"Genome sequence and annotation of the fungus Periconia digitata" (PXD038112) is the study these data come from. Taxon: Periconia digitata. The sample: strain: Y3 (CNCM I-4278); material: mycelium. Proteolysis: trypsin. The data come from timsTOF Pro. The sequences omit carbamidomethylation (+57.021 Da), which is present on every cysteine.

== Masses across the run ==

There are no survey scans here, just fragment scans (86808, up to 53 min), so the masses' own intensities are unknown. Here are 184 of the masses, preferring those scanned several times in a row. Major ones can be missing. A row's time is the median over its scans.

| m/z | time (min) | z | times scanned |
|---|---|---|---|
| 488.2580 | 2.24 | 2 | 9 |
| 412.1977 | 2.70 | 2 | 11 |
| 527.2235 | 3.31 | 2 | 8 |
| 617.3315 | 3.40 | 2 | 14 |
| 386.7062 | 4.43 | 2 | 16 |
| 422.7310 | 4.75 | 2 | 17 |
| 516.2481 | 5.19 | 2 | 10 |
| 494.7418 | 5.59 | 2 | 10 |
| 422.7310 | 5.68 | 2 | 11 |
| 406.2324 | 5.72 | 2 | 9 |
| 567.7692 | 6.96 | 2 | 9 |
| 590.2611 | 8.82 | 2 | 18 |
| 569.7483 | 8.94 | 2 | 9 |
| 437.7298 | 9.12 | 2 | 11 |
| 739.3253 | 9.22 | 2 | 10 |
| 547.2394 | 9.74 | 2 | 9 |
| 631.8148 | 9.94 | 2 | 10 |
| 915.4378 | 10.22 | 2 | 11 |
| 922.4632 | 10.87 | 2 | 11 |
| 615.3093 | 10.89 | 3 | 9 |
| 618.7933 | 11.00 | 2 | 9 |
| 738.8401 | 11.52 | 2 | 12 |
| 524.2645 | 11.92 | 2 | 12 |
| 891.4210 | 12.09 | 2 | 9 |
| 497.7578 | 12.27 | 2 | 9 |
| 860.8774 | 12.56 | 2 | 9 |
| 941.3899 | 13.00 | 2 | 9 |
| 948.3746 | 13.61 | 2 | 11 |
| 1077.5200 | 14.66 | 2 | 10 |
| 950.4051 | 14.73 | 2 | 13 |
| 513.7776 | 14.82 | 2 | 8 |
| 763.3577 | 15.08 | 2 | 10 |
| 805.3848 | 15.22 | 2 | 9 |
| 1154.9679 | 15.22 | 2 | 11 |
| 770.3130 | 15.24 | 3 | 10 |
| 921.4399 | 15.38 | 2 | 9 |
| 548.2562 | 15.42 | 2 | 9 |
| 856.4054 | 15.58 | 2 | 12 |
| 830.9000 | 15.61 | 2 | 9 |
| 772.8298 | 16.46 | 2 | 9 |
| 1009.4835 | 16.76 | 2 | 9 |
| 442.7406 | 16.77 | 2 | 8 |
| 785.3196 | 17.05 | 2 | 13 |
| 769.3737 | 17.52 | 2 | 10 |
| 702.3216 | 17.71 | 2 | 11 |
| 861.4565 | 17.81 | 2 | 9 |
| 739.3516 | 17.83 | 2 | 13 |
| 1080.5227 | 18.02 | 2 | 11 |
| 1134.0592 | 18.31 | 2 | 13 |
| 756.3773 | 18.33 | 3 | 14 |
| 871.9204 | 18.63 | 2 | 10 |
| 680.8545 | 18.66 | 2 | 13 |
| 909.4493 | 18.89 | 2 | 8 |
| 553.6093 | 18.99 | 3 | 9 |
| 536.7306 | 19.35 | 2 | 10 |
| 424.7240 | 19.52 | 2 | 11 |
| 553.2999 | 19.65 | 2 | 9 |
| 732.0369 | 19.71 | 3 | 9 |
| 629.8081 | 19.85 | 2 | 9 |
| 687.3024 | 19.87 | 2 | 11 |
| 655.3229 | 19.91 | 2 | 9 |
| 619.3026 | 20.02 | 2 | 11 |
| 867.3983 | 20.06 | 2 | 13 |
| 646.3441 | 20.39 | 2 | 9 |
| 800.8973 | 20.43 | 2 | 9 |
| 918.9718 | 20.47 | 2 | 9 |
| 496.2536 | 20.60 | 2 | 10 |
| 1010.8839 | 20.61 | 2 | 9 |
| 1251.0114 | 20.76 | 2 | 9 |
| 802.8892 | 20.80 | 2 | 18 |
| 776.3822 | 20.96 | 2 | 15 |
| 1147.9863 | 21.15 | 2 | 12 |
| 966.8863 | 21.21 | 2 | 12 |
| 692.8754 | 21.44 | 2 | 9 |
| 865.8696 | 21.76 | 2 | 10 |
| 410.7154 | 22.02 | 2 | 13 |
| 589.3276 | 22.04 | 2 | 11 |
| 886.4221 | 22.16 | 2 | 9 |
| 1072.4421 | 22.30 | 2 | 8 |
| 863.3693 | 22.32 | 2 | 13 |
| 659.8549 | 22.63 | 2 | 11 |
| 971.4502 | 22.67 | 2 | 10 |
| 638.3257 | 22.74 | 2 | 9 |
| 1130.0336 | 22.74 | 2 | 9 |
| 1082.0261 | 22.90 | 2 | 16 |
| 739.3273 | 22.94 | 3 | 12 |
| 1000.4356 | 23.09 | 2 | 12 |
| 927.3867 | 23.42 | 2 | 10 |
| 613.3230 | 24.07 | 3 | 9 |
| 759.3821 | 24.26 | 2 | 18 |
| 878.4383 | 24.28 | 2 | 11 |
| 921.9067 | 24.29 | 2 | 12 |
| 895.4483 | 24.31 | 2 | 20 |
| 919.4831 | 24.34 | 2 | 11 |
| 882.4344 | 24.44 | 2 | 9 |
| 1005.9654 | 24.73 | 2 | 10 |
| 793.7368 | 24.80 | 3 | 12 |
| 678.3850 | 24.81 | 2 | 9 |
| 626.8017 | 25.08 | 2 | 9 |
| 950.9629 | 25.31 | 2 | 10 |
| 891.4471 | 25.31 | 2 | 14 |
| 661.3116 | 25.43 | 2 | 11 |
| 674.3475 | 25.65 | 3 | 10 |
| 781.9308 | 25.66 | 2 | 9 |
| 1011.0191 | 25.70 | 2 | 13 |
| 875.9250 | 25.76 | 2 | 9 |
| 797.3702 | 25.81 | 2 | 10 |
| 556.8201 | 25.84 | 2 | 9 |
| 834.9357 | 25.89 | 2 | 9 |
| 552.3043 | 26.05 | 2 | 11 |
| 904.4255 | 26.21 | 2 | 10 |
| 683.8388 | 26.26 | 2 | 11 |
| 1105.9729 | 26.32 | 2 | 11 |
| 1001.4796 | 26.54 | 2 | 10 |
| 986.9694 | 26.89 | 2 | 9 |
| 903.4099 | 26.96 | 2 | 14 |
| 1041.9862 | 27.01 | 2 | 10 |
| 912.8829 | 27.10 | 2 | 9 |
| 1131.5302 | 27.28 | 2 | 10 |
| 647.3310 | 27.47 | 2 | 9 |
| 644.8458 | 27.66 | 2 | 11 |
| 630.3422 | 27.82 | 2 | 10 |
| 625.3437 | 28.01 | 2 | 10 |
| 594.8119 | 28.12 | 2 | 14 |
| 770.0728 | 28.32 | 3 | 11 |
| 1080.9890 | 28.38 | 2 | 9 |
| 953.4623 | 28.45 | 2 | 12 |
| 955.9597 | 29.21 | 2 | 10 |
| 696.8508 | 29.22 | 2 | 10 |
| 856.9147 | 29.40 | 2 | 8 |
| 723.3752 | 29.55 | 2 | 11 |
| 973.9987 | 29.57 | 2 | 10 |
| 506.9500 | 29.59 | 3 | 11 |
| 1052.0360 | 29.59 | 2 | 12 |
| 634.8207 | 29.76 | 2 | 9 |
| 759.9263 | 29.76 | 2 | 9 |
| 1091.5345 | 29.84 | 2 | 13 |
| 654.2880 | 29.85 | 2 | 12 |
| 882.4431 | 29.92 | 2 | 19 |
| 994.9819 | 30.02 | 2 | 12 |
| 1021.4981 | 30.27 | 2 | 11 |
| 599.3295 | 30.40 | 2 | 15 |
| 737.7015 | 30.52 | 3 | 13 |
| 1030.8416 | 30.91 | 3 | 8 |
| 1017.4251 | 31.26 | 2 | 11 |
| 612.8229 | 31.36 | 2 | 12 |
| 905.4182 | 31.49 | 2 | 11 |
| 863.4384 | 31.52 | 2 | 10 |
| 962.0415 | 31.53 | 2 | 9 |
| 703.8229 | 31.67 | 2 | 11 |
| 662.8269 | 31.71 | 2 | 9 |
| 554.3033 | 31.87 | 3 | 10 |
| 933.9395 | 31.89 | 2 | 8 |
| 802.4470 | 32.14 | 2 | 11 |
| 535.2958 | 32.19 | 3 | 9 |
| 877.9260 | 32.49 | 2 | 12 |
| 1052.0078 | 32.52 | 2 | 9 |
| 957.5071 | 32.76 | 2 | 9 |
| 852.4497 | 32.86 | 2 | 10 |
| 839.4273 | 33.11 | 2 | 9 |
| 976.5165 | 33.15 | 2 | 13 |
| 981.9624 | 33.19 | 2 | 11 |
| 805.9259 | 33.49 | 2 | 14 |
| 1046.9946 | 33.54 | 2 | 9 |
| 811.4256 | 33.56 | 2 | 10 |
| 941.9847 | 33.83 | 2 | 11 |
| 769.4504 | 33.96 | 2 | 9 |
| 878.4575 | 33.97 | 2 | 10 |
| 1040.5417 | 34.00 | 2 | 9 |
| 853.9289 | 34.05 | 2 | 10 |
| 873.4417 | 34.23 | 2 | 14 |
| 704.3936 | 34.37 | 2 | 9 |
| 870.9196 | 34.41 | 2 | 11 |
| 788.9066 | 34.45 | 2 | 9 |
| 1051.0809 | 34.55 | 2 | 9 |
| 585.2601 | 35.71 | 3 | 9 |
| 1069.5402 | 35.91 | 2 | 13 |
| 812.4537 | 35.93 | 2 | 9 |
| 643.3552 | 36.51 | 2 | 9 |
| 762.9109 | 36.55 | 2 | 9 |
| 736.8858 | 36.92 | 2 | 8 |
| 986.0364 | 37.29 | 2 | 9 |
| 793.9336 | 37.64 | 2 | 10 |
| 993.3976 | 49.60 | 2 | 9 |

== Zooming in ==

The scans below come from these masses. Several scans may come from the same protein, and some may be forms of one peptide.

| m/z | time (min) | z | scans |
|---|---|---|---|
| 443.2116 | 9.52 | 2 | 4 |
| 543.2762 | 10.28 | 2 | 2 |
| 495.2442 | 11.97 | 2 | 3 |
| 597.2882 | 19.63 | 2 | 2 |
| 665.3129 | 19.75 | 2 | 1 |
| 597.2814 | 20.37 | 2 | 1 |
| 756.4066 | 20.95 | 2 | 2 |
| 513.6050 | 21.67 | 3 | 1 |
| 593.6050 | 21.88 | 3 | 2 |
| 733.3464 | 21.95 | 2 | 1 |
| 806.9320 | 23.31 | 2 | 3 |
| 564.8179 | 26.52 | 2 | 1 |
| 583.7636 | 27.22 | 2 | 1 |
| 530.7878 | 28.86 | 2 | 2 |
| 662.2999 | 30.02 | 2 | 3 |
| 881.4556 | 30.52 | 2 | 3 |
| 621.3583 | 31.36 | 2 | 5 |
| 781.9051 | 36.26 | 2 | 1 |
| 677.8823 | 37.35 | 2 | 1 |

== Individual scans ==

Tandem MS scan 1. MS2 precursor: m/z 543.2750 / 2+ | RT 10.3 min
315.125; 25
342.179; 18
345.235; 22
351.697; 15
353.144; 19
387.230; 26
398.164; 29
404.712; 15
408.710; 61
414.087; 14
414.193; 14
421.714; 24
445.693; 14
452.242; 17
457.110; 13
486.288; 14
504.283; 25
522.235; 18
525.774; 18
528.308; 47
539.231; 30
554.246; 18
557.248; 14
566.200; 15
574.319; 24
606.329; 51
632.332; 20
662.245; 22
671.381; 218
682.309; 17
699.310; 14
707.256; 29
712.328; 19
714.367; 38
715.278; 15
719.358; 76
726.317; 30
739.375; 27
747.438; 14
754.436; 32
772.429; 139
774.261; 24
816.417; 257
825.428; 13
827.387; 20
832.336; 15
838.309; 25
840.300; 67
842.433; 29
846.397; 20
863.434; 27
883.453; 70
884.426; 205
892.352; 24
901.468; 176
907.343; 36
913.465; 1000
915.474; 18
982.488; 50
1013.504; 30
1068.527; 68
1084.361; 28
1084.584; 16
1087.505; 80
Proposed peptides:
1. ATPPSQESLR, very strong, 99%
Matched peaks:
y7++ 408.710
y5 632.332
y6 719.358
y7 816.417
y8 913.465
Further peaks fit a co-eluting peptide: LEQADPAVNK [z=2] - y5 528.308, b5 557.248, y7 714.367, y8 842.433

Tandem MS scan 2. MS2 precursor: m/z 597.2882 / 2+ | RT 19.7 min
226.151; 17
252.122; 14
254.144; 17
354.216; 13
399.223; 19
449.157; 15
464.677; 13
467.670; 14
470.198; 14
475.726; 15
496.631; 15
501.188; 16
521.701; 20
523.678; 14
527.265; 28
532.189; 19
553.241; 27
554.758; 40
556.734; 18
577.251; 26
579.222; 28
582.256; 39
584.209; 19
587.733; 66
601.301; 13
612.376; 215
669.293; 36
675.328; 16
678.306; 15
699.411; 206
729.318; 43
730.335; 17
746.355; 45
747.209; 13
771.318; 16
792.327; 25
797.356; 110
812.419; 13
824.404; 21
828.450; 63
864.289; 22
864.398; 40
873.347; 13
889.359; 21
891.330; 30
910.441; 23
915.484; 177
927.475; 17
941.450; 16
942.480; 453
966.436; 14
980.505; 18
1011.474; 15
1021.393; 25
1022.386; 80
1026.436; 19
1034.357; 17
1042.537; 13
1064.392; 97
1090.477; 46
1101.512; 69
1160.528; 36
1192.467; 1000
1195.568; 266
Proposed peptides:
1. DYSESPLVQR, very strong, 99%
Matched peaks:
y5 612.376
y6 699.411
b7 792.327
y7 828.450
y8 915.484

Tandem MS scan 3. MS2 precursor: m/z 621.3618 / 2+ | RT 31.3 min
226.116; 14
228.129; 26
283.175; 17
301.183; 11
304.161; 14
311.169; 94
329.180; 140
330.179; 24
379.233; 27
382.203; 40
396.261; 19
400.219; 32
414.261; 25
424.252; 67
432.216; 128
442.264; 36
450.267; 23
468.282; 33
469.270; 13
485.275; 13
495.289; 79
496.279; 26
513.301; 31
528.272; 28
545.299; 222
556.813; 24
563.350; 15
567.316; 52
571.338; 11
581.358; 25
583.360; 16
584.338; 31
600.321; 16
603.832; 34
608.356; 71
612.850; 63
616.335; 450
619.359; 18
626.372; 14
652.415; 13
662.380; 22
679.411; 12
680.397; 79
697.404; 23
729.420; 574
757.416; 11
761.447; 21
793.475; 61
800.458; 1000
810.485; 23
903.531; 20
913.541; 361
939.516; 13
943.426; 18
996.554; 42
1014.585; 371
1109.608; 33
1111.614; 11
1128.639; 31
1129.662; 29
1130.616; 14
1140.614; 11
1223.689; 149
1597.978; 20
Proposed peptides:
1. LNTIALALGAER, very strong, 99%
Matched peaks:
b2 228.129
a3 301.183
y2 304.161
b3-H2O 311.169
b3 329.180
NTIA internal 400.219
b4-H2O 424.252
y4 432.216
b4 442.264
b5-H2O 495.289
b5-NH3 496.279
b5 513.301
y5-NH3 528.272
y5 545.299
parent-NH3++ 612.850
y6 616.335
b7-H2O 679.411
b7-NH3 680.397
y7 729.420
b8-NH3 793.475
y8 800.458
y9 913.541
y10 1014.585
y11-NH3 1111.614
y11 1128.639

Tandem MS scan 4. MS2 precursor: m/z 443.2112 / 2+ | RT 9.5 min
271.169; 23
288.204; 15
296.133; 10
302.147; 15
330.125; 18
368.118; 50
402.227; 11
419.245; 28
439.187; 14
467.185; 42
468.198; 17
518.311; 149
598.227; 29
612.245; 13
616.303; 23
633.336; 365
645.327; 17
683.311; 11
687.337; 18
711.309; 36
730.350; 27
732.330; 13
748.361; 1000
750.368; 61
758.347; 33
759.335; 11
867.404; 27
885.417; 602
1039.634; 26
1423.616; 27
Proposed peptides:
1. HDDVMLR, very strong, 99%
Matched peaks:
y2 288.204
b3 368.118
y3 419.245
b4 467.185
y4 518.311
b5 598.227
y5-NH3 616.303
y5 633.336
a6 683.311
b6 711.309
y6-H2O 730.350
y6 748.361
parent 885.417

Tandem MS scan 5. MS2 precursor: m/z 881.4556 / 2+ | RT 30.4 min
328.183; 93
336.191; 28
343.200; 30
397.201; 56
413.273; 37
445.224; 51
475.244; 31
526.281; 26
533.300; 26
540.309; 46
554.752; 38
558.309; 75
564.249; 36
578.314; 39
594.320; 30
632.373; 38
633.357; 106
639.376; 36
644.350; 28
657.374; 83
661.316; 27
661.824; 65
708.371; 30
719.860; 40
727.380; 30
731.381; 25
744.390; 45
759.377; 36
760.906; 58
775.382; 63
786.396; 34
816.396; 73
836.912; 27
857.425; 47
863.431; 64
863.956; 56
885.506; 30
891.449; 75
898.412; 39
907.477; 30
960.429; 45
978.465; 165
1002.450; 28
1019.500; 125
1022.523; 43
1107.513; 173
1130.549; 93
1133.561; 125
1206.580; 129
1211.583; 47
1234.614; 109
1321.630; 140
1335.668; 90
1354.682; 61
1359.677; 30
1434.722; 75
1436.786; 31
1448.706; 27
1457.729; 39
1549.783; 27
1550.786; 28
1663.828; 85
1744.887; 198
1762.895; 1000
Proposed peptides:
1. VLDISTNNCIVEVSAK, very strong, 99%
Matched peaks:
b3 328.183
y5 533.300
y6 632.373
y12++ 661.316
y14++ 775.382
b8 857.425
y9 1019.500
b10 1130.549
y10 1133.561
y11 1234.614
y12 1321.630
y13 1434.722
b13 1457.729
y14 1549.783
y14 M+1 1550.786

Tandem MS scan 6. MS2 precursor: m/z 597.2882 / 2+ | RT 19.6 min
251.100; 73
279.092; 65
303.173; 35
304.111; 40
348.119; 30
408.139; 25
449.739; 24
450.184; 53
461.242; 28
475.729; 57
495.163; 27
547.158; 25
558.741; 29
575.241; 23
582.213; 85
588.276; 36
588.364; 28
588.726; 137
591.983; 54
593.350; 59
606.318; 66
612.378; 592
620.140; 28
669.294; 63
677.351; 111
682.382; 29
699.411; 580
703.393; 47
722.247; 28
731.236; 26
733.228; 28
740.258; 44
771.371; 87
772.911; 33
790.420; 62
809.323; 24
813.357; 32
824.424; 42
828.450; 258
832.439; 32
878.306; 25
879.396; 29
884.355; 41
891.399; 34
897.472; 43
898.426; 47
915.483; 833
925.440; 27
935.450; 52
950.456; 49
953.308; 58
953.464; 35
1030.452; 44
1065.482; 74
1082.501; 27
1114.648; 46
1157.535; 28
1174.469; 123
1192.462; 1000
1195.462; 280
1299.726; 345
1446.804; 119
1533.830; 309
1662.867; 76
Same precursor as scan 2 and at about the same time. Recurring here: scan 2's y5, y6, y7 and y8.
Proposed peptides:
1. DYSESPLVQR, very strong, 99%
Matched peaks:
a2 251.100
b2 279.092
y2 303.173
SES internal 304.111
b3-H2O 348.119
y8-NH3++ 449.739
b4 495.163
parent-H2O++ 588.276
y5 612.378
y6-NH3 682.382
y6 699.411
y7 828.450
b8 891.399
y8-H2O 897.472
y8 915.483

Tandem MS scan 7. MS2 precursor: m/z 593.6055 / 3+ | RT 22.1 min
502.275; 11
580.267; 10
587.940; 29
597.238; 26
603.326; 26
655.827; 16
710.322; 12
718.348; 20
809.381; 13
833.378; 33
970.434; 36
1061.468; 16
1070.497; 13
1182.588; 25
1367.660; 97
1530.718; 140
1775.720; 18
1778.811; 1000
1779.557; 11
Proposed peptides:
1. [Gln->pyro-Glu]-QHYGQLVHDDTPMVR, very strong, 99%
Matched peaks:
y4 502.275
parent-NH3+++ 587.940
b5 597.238
y5 603.326
y11++ 655.827
b6 710.322
y6 718.348
b7 809.381
y7 833.378
y8 970.434
b9 1061.468
y10 1182.588
y12 1367.660
y13 1530.718
parent 1778.811

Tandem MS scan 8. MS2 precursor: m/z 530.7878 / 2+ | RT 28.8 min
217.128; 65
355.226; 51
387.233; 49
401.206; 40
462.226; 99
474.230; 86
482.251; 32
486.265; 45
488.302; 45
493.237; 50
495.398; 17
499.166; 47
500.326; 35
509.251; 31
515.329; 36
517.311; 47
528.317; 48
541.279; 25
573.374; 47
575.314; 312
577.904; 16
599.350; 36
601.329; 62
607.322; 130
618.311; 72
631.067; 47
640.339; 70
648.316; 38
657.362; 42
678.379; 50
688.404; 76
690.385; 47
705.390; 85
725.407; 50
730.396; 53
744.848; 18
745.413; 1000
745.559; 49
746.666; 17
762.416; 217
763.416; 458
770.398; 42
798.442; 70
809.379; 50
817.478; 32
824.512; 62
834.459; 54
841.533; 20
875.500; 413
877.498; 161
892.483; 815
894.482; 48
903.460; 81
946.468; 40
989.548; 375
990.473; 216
Proposed peptides:
1. APFGILESAR, very strong, 99%
Matched peaks:
y4 462.226
b5 486.265
PFGIL internal 528.317
y5 575.314
b6 599.350
y6 688.404
y7 745.413
y8 892.483
y9 989.548

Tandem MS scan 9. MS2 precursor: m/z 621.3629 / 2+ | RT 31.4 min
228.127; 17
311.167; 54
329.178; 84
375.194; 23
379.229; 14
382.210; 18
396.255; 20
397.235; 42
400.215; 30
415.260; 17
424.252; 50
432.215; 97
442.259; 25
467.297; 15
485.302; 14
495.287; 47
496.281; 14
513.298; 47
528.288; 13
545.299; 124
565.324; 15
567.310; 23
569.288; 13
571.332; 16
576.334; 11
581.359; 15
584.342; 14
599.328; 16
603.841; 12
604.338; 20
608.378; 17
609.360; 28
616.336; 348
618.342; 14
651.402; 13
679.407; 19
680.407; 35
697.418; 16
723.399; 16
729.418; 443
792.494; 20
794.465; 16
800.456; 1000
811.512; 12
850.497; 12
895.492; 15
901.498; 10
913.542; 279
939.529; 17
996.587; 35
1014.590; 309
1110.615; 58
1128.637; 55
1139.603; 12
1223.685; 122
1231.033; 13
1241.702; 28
The same precursor as scan 3 and at about the same time. Shared peaks include that scan's y4, y5, y6, y7, y8, y9, y10 and y11.
Proposed peptides:
1. LNTIALALGAER, very strong, 99%
Matched peaks:
b3-H2O 311.167
b3 329.178
y3 375.194
NTIA internal 400.215
b4-H2O 424.252
y4 432.215
b4 442.259
a5 485.302
b5-H2O 495.287
b5 513.298
y5 545.299
b6-H2O 608.378
b6-NH3 609.360
y6 616.336
b7-H2O 679.407
b7 697.418
y7 729.418
b8-H2O 792.494
y8 800.456
b9-NH3 850.497
y9 913.542
y10-H2O 996.587
y10 1014.590
y11-H2O 1110.615
y11 1128.637
parent 1241.702

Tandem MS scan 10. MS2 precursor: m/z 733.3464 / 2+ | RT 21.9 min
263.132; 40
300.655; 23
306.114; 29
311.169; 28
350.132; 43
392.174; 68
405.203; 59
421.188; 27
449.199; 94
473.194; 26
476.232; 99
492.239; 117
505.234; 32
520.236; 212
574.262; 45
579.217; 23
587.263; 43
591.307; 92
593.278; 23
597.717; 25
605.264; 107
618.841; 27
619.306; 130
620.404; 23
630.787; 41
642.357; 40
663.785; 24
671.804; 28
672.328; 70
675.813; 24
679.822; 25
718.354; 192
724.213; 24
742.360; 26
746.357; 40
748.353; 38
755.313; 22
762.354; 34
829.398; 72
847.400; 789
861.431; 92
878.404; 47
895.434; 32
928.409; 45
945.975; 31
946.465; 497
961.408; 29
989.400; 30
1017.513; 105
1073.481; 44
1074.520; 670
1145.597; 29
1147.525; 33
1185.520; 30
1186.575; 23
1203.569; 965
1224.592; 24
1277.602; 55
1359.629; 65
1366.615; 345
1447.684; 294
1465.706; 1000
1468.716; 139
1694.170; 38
Proposed peptides:
1. VYEGAVELEAEEK, very strong, 99%
Matched peaks:
YEG internal 350.132
b3 392.174
b4 449.199
y4 476.232
a5 492.239
b5 520.236
y5-H2O 587.263
a6 591.307
y11-H2O++ 593.278
y5 605.264
b6 619.306
y6 718.354
b7 748.353
y7-H2O 829.398
y7 847.400
b8 861.431
y8 946.465
y9 1017.513
y10 1074.520
y11 1203.569
y12 1366.615

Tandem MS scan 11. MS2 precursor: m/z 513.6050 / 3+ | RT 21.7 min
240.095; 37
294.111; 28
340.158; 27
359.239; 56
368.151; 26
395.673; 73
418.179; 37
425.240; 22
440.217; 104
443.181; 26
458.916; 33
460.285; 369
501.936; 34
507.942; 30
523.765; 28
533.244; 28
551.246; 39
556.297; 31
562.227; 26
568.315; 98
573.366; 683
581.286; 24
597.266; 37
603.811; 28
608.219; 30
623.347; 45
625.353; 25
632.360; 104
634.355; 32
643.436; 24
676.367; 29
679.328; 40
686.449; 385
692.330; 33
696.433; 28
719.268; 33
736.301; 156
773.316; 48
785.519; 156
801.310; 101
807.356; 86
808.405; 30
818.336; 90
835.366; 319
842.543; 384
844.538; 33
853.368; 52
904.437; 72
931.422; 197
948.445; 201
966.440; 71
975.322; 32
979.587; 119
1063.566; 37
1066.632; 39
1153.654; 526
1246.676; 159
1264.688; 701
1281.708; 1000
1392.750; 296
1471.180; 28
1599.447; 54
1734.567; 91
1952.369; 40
Proposed peptides:
1. EQQSSHGVLLTALR, very strong, 99%
Matched peaks:
b2-H2O 240.095
y3 359.239
b3-H2O 368.151
b8-H2O++ 418.179
y4 460.285
parent-NH3+++ 507.942
y5 573.366
y12-H2O++ 632.360
y6 686.449
b7-H2O 736.301
y7 785.519
b8-H2O 835.366
y8 842.543
b8 853.368
b9-H2O 948.445
b9 966.440
y9 979.587
y10 1066.632
y11 1153.654
y12-NH3 1264.688
y12 1281.708
y13-NH3 1392.750

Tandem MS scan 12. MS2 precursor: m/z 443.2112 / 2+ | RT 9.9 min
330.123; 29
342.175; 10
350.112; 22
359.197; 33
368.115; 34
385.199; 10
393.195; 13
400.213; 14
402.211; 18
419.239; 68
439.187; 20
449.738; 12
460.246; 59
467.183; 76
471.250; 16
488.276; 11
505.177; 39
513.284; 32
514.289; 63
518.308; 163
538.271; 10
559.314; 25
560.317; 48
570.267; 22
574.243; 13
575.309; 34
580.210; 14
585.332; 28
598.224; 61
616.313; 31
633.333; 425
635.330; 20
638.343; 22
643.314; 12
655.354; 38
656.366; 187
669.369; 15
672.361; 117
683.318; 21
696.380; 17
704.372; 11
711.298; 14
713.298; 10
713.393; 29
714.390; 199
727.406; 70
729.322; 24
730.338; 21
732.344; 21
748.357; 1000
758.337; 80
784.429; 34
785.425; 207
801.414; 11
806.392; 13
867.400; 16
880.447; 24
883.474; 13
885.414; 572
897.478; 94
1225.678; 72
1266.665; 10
Same precursor as scan 4 and at about the same time. The peaks in common include scan 4's b3, b4, b5, b6, y3, y4, y5 and y6.
Proposed peptides:
1. HDDVMLR, very strong, 99%
Matched peaks:
b3 368.115
y3-NH3 402.211
y3 419.239
a4 439.187
b4 467.183
y4 518.308
b5-H2O 580.210
b5 598.224
y5 633.333
b6 711.298
y6 748.357
parent 885.414
Further peaks fit a co-eluting peptide: VAGPVTPSR [z=2] - y3 359.197, y4 460.246, y5 559.314, y6 656.366

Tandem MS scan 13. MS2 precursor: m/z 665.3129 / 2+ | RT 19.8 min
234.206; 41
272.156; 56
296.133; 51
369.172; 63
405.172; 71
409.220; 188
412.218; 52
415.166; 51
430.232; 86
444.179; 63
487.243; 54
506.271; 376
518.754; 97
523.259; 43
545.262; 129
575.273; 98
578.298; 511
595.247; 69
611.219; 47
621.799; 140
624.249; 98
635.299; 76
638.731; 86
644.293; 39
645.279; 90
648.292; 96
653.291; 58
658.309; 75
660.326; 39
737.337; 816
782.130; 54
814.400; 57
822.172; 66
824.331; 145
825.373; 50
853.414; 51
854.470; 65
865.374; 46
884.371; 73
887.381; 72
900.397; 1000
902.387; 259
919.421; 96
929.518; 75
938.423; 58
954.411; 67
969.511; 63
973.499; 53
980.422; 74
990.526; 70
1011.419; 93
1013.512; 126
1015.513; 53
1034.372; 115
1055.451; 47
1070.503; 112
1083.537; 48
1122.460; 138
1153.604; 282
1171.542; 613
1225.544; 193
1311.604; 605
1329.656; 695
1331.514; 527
Proposed peptides:
1. SATGLYCAPYAR, very strong, 99%
Matched peaks:
y6++ 369.172
y3 409.220
b5-H2O 412.218
b5 430.232
y4 506.271
b6-H2O 575.273
y11++ 621.799
y6 737.337
y7 900.397
y9 1070.503
y10 1171.542

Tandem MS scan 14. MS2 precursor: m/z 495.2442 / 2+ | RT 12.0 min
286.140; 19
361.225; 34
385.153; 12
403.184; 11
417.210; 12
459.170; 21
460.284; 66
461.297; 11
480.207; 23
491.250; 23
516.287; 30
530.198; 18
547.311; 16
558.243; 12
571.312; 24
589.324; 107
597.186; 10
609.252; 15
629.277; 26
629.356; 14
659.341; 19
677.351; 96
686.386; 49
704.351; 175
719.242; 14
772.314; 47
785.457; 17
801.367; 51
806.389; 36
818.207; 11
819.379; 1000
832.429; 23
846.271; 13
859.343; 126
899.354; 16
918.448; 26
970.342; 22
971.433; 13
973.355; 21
Proposed peptides:
1. AVDDEVVSR, very strong, 99%
Matched peaks:
b3 286.140
y3 361.225
VDDE internal 459.170
y4 460.284
b5 530.198
y5-H2O 571.312
y5 589.324
b6 629.277
y6 704.351
y7-H2O 801.367
y7 819.379
y8 918.448

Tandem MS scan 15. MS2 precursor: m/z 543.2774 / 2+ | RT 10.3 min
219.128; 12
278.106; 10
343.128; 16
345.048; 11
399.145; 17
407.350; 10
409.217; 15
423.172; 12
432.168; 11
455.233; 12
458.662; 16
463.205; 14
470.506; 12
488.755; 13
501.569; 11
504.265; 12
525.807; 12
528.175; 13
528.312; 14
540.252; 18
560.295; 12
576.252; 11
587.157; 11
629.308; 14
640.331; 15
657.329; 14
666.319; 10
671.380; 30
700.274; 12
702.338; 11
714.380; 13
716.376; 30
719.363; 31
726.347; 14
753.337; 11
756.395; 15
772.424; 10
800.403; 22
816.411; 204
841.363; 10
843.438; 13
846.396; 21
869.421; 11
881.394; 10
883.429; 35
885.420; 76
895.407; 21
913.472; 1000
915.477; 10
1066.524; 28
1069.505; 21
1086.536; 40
The same precursor as scan 1 and at about the same time. The peaks in common include that scan's y6, y7 and y8.
Proposed peptides:
1. ATPPSQESLR, moderate, 65%
Matched peaks:
y6-NH3 702.338
y6 719.363
y7 816.411
y8 913.472

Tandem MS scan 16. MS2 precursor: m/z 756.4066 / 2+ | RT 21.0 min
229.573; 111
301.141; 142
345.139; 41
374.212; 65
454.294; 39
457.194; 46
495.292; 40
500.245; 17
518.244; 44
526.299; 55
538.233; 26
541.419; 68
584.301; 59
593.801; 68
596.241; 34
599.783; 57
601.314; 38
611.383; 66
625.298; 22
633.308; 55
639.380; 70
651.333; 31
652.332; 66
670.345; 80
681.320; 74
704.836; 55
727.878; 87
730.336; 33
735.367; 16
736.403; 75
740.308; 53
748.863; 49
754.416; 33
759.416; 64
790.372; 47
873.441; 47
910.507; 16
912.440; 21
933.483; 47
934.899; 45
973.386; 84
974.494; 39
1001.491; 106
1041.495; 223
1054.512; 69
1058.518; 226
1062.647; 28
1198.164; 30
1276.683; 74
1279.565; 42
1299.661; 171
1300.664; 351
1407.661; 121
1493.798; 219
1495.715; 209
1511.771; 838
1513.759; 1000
Proposed peptides:
1. IVLQGQDGVVEQAR, very strong, 99%
Matched peaks:
y3 374.212
b4 454.294
y11++ 593.801
a6 611.383
b6 639.380
b7-H2O 736.403
b7 754.416
y8 873.441
b9 910.507
y9 1001.491
y10-NH3 1041.495
y10 1058.518
y12 1299.661

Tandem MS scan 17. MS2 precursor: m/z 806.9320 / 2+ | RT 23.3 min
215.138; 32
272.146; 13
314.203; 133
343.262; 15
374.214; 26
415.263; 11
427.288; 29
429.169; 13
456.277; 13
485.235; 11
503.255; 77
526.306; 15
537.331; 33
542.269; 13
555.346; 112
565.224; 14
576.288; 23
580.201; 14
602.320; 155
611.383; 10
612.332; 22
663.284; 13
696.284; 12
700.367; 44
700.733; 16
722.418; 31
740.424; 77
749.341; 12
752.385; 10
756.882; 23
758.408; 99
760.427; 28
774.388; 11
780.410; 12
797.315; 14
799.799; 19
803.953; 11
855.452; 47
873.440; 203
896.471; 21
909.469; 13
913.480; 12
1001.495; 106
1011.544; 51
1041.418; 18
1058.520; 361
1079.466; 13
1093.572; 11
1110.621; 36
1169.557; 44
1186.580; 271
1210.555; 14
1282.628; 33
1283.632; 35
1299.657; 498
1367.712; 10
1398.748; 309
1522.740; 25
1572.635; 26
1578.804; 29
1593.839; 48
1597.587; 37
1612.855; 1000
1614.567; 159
Against scan 16, this peptide measures about 101.05 Da heavier. The peaks in common include scan 16's y3, y8, y9, y10 and y12. Shifted by that mass: scan 16's b4 to 555.346 (b5 here), b6 to 740.424 (b7 here), b7 to 855.452 (b8 here), b9 to 1011.544 (b10 here).
Proposed peptides:
1. TIVLQGQDGVVEQAR, very strong, 99%
Matched peaks:
b2 215.138
b3 314.203
y3 374.214
b4 427.288
QGQD internal 429.169
y4 503.255
b5-H2O 537.331
b5 555.346
y5 602.320
b7-H2O 722.418
b7 740.424
y7 758.408
b8 855.452
y8 873.440
y9 1001.495
b10 1011.544
y10 1058.520
b11-NH3 1093.572
b11 1110.621
y11-NH3 1169.557
y11 1186.580
y12-NH3 1282.628
y12-NH3 M+1 1283.632
y12 1299.657
b13 1367.712
y13 1398.748
parent 1612.855

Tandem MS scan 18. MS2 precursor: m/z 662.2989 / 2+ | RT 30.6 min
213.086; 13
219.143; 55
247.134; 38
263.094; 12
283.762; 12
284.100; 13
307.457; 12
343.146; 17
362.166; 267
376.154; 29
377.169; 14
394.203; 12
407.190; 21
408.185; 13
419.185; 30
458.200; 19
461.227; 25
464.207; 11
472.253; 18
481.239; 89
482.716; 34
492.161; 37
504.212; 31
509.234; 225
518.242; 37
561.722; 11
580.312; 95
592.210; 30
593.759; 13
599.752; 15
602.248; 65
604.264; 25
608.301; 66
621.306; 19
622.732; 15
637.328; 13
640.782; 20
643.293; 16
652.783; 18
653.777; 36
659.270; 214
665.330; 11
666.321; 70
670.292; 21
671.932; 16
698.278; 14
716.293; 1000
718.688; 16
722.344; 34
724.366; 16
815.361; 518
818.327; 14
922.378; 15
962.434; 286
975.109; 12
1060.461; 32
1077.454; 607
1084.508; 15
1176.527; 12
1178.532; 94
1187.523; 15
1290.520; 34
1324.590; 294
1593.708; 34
Proposed peptides:
1. FVDFVGGPEYGH, very strong, 99%
Matched peaks:
a2 219.143
b3 362.166
y3 376.154
y8++ 408.185
a4 481.239
b4 509.234
y5 602.248
b5 608.301
a6 637.328
parent-NH3++ 653.777
y6 659.270
b6 665.330
y7-H2O 698.278
y7 716.293
b7 722.344
y8 815.361
y9 962.434
y10 1077.454
y11 1176.527

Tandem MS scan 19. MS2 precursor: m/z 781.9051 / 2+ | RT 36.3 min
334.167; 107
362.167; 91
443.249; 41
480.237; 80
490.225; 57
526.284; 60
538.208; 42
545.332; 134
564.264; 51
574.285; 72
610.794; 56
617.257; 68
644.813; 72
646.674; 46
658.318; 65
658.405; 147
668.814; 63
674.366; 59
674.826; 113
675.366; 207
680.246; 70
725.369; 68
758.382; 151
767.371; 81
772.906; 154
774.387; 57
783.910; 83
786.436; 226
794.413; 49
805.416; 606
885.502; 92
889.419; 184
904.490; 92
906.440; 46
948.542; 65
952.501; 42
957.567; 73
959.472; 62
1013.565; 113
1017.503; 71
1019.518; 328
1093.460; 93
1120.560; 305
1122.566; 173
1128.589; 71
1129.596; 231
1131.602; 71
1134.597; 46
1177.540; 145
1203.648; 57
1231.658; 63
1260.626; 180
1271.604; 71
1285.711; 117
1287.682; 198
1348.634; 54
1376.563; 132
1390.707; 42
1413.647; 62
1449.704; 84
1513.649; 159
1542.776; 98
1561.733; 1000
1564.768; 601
Proposed peptides:
1. ITDLTDVMEGTIVR, very strong, 99%
Matched peaks:
b4 443.249
b5-H2O 526.284
y5 545.332
y6 674.366
y12++ 674.826
y13++ 725.369
b7 758.382
parent-H2O++ 772.906
y7 805.416
b8 889.419
y8 904.490
y9 1019.518
y10 1120.560
b12-H2O 1271.604
y13 1449.704

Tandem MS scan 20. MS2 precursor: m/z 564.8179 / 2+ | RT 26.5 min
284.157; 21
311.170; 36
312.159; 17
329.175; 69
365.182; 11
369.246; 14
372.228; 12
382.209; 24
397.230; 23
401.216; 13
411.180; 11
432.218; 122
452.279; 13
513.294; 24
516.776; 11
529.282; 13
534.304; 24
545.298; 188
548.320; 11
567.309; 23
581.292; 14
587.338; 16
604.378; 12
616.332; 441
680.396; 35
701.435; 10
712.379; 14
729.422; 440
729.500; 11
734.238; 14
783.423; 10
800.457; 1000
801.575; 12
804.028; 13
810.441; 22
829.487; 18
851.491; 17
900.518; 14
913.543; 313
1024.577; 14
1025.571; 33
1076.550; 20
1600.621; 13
Relative to scan 3, this peptide measures about 113.09 Da lighter. Recurring here: that scan's y4, y5, y6, y7, y8 and y9. Shifted by that mass: scan 3's b4 to 329.175 (b3 here).
Proposed peptides:
1. NTIALALGAER, very strong, 99%
Matched peaks:
b3-H2O 311.170
b3-NH3 312.159
b3 329.175
IALA internal 369.246
b4-H2O 382.209
y4 432.218
b5 513.294
y5 545.298
b6-NH3 567.309
y6 616.332
b7-NH3 680.396
y7 729.422
y8-NH3 783.423
y8 800.457
y9 913.543

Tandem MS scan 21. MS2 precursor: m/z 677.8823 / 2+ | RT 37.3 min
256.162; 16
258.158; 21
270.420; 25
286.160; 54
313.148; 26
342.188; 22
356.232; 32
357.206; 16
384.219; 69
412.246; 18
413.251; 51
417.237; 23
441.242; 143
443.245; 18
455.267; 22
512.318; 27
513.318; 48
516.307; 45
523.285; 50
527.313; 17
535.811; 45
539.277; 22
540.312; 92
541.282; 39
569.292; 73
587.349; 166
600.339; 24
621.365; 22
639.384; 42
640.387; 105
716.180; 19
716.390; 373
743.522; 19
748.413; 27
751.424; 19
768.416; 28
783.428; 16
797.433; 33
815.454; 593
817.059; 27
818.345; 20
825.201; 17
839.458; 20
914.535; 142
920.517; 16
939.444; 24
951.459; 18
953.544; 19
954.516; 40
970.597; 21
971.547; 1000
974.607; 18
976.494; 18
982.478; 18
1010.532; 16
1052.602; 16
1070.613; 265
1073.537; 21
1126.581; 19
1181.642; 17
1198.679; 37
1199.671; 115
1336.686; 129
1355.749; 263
Proposed peptides:
1. GVGAVGVVEAVLER, very strong, 99%
Matched peaks:
VGV internal 256.162
b5 384.219
a6 413.251
y3 417.237
b6 441.242
a7 512.318
y4 516.307
y10++ 535.811
b7 540.312
y5 587.349
b8-H2O 621.365
b8 639.384
y6 716.390
b9 768.416
y7-H2O 797.433
y7 815.454
b10 839.458
y8 914.535
b11-H2O 920.517
y9-H2O 953.544
y9-NH3 954.516
y9 971.547
y10-H2O 1052.602
y10 1070.613
y12-NH3 1181.642
y12 1198.679

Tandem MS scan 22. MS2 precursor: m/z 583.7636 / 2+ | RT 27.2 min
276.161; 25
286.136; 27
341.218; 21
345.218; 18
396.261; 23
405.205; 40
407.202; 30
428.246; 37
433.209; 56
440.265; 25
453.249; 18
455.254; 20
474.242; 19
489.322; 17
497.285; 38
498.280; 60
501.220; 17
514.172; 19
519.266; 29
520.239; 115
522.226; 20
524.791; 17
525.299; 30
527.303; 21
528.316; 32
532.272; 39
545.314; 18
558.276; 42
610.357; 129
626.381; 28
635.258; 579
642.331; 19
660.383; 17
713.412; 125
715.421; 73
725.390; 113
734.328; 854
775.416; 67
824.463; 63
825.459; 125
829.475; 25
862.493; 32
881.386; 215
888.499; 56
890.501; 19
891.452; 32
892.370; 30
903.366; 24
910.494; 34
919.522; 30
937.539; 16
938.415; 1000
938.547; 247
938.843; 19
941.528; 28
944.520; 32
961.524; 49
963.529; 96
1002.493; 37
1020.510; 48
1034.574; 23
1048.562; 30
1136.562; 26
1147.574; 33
Proposed peptides:
1. DLGFVDEDTR, very strong, 99%
Matched peaks:
y2 276.161
b3 286.136
b4 433.209
y4 520.239
b5 532.272
y5 635.258
y6 734.328
y7 881.386
y8 938.415

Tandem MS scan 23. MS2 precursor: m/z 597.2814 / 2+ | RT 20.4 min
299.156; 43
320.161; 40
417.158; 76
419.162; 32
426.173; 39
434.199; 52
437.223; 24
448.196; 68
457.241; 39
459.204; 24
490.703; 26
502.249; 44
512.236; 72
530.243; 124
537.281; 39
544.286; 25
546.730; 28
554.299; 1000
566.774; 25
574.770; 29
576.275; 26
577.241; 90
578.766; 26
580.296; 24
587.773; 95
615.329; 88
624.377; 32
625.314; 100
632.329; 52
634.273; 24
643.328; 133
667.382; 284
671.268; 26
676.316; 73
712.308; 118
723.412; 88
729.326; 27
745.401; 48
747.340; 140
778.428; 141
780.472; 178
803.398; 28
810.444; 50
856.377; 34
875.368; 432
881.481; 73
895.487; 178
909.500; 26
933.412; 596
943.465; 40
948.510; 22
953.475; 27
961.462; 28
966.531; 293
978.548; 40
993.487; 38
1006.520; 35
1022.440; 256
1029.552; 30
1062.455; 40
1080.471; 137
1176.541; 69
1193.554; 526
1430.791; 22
Proposed peptides:
1. LFGEAVEGEDK, strong, 95%
Matched peaks:
y4 448.196
y5 577.241
y6 676.316
y7-H2O 729.326
y7 747.340
b8 803.398
y9 933.412
y10-H2O 1062.455
y10 1080.471
parent 1193.554

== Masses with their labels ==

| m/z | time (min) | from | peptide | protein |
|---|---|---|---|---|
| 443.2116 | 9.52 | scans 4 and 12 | HDDVMLR | Protein phosphatase PP2A regulatory subunit A (A0A9W4UAX8) |
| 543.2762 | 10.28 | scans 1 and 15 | ATPPSQESLR | Protein phosphatase PP2A regulatory subunit A (A0A9W4UAX8) |
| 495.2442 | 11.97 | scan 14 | AVDDEVVSR | Protein phosphatase PP2A regulatory subunit A (A0A9W4UAX8) |
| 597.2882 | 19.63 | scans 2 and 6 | DYSESPLVQR | ACT domain-containing protein (A0A9W4UQT8) |
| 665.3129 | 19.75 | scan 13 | SATGLYCAPYAR | Protein phosphatase PP2A regulatory subunit A (A0A9W4UAX8) |
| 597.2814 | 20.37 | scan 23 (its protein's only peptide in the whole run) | LFGEAVEGEDK | Nitronate monooxygenase domain-containing protein (A0A9W4U684) (rests on one peptide) |
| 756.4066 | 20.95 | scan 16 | IVLQGQDGVVEQAR | ACT domain-containing protein (A0A9W4UQT8) |
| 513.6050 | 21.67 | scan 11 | EQQSSHGVLLTALR | Protein phosphatase PP2A regulatory subunit A (A0A9W4UAX8) |
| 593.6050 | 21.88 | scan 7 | [Gln->pyro-Glu]-QHYGQLVHDDTPMVR | Protein phosphatase PP2A regulatory subunit A (A0A9W4UAX8) |
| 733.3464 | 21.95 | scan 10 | VYEGAVELEAEEK | Exosome complex component N-terminal domain-containing protein (A0A9W4XIA7) |
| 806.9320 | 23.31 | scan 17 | TIVLQGQDGVVEQAR | ACT domain-containing protein (A0A9W4UQT8) |
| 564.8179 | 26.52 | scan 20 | NTIALALGAER | Protein phosphatase PP2A regulatory subunit A (A0A9W4UAX8) |
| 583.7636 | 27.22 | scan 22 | DLGFVDEDTR | Antiviral helicase (A0A9W4UTX8) |
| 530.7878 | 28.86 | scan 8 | APFGILESAR | ACT domain-containing protein (A0A9W4UQT8) |
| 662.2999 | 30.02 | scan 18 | FVDFVGGPEYGH | Protein phosphatase PP2A regulatory subunit A (A0A9W4UAX8) |
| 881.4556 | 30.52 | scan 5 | VLDISTNNCIVEVSAK | ACT domain-containing protein (A0A9W4UQT8) |
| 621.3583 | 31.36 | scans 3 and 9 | LNTIALALGAER | Protein phosphatase PP2A regulatory subunit A (A0A9W4UAX8) |
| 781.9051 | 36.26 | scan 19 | ITDLTDVMEGTIVR | Antiviral helicase (A0A9W4UTX8) |
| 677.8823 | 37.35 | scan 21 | GVGAVGVVEAVLER | Exosome complex component N-terminal domain-containing protein (A0A9W4XIA7) |

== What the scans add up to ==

- Scans 1, 3, 4, 7, 9, 11, 12, 13, 14, 18 and 20: 9 peptides of Protein phosphatase PP2A regulatory subunit A (PDIGIT_LOCUS5966, A0A9W4UAX8). These scans cover residues 21-27, 34-45, 75-86, 145-181, 237-250 and 274-282 of its 613 residues. Scan 15 may belong here too.
- Scans 2, 5, 6, 8, 16 and 17: 5 peptides of ACT domain-containing protein (PDIGIT_LOCUS11800, A0A9W4UQT8). These scans cover residues 129-143, 157-166, 257-272 and 284-293 of its 327 residues.
- Scans 10 and 21: 2 peptides of Exosome complex component N-terminal domain-containing protein (PDIGIT_LOCUS6023, A0A9W4XIA7). These scans cover residues 305-317 and 327-340 of its 345 residues.
- Scans 19 and 22: 2 peptides of Antiviral helicase (PDIGIT_LOCUS13463, A0A9W4UTX8). These scans cover residues 1114-1123 and 1239-1252 of its 1299 residues.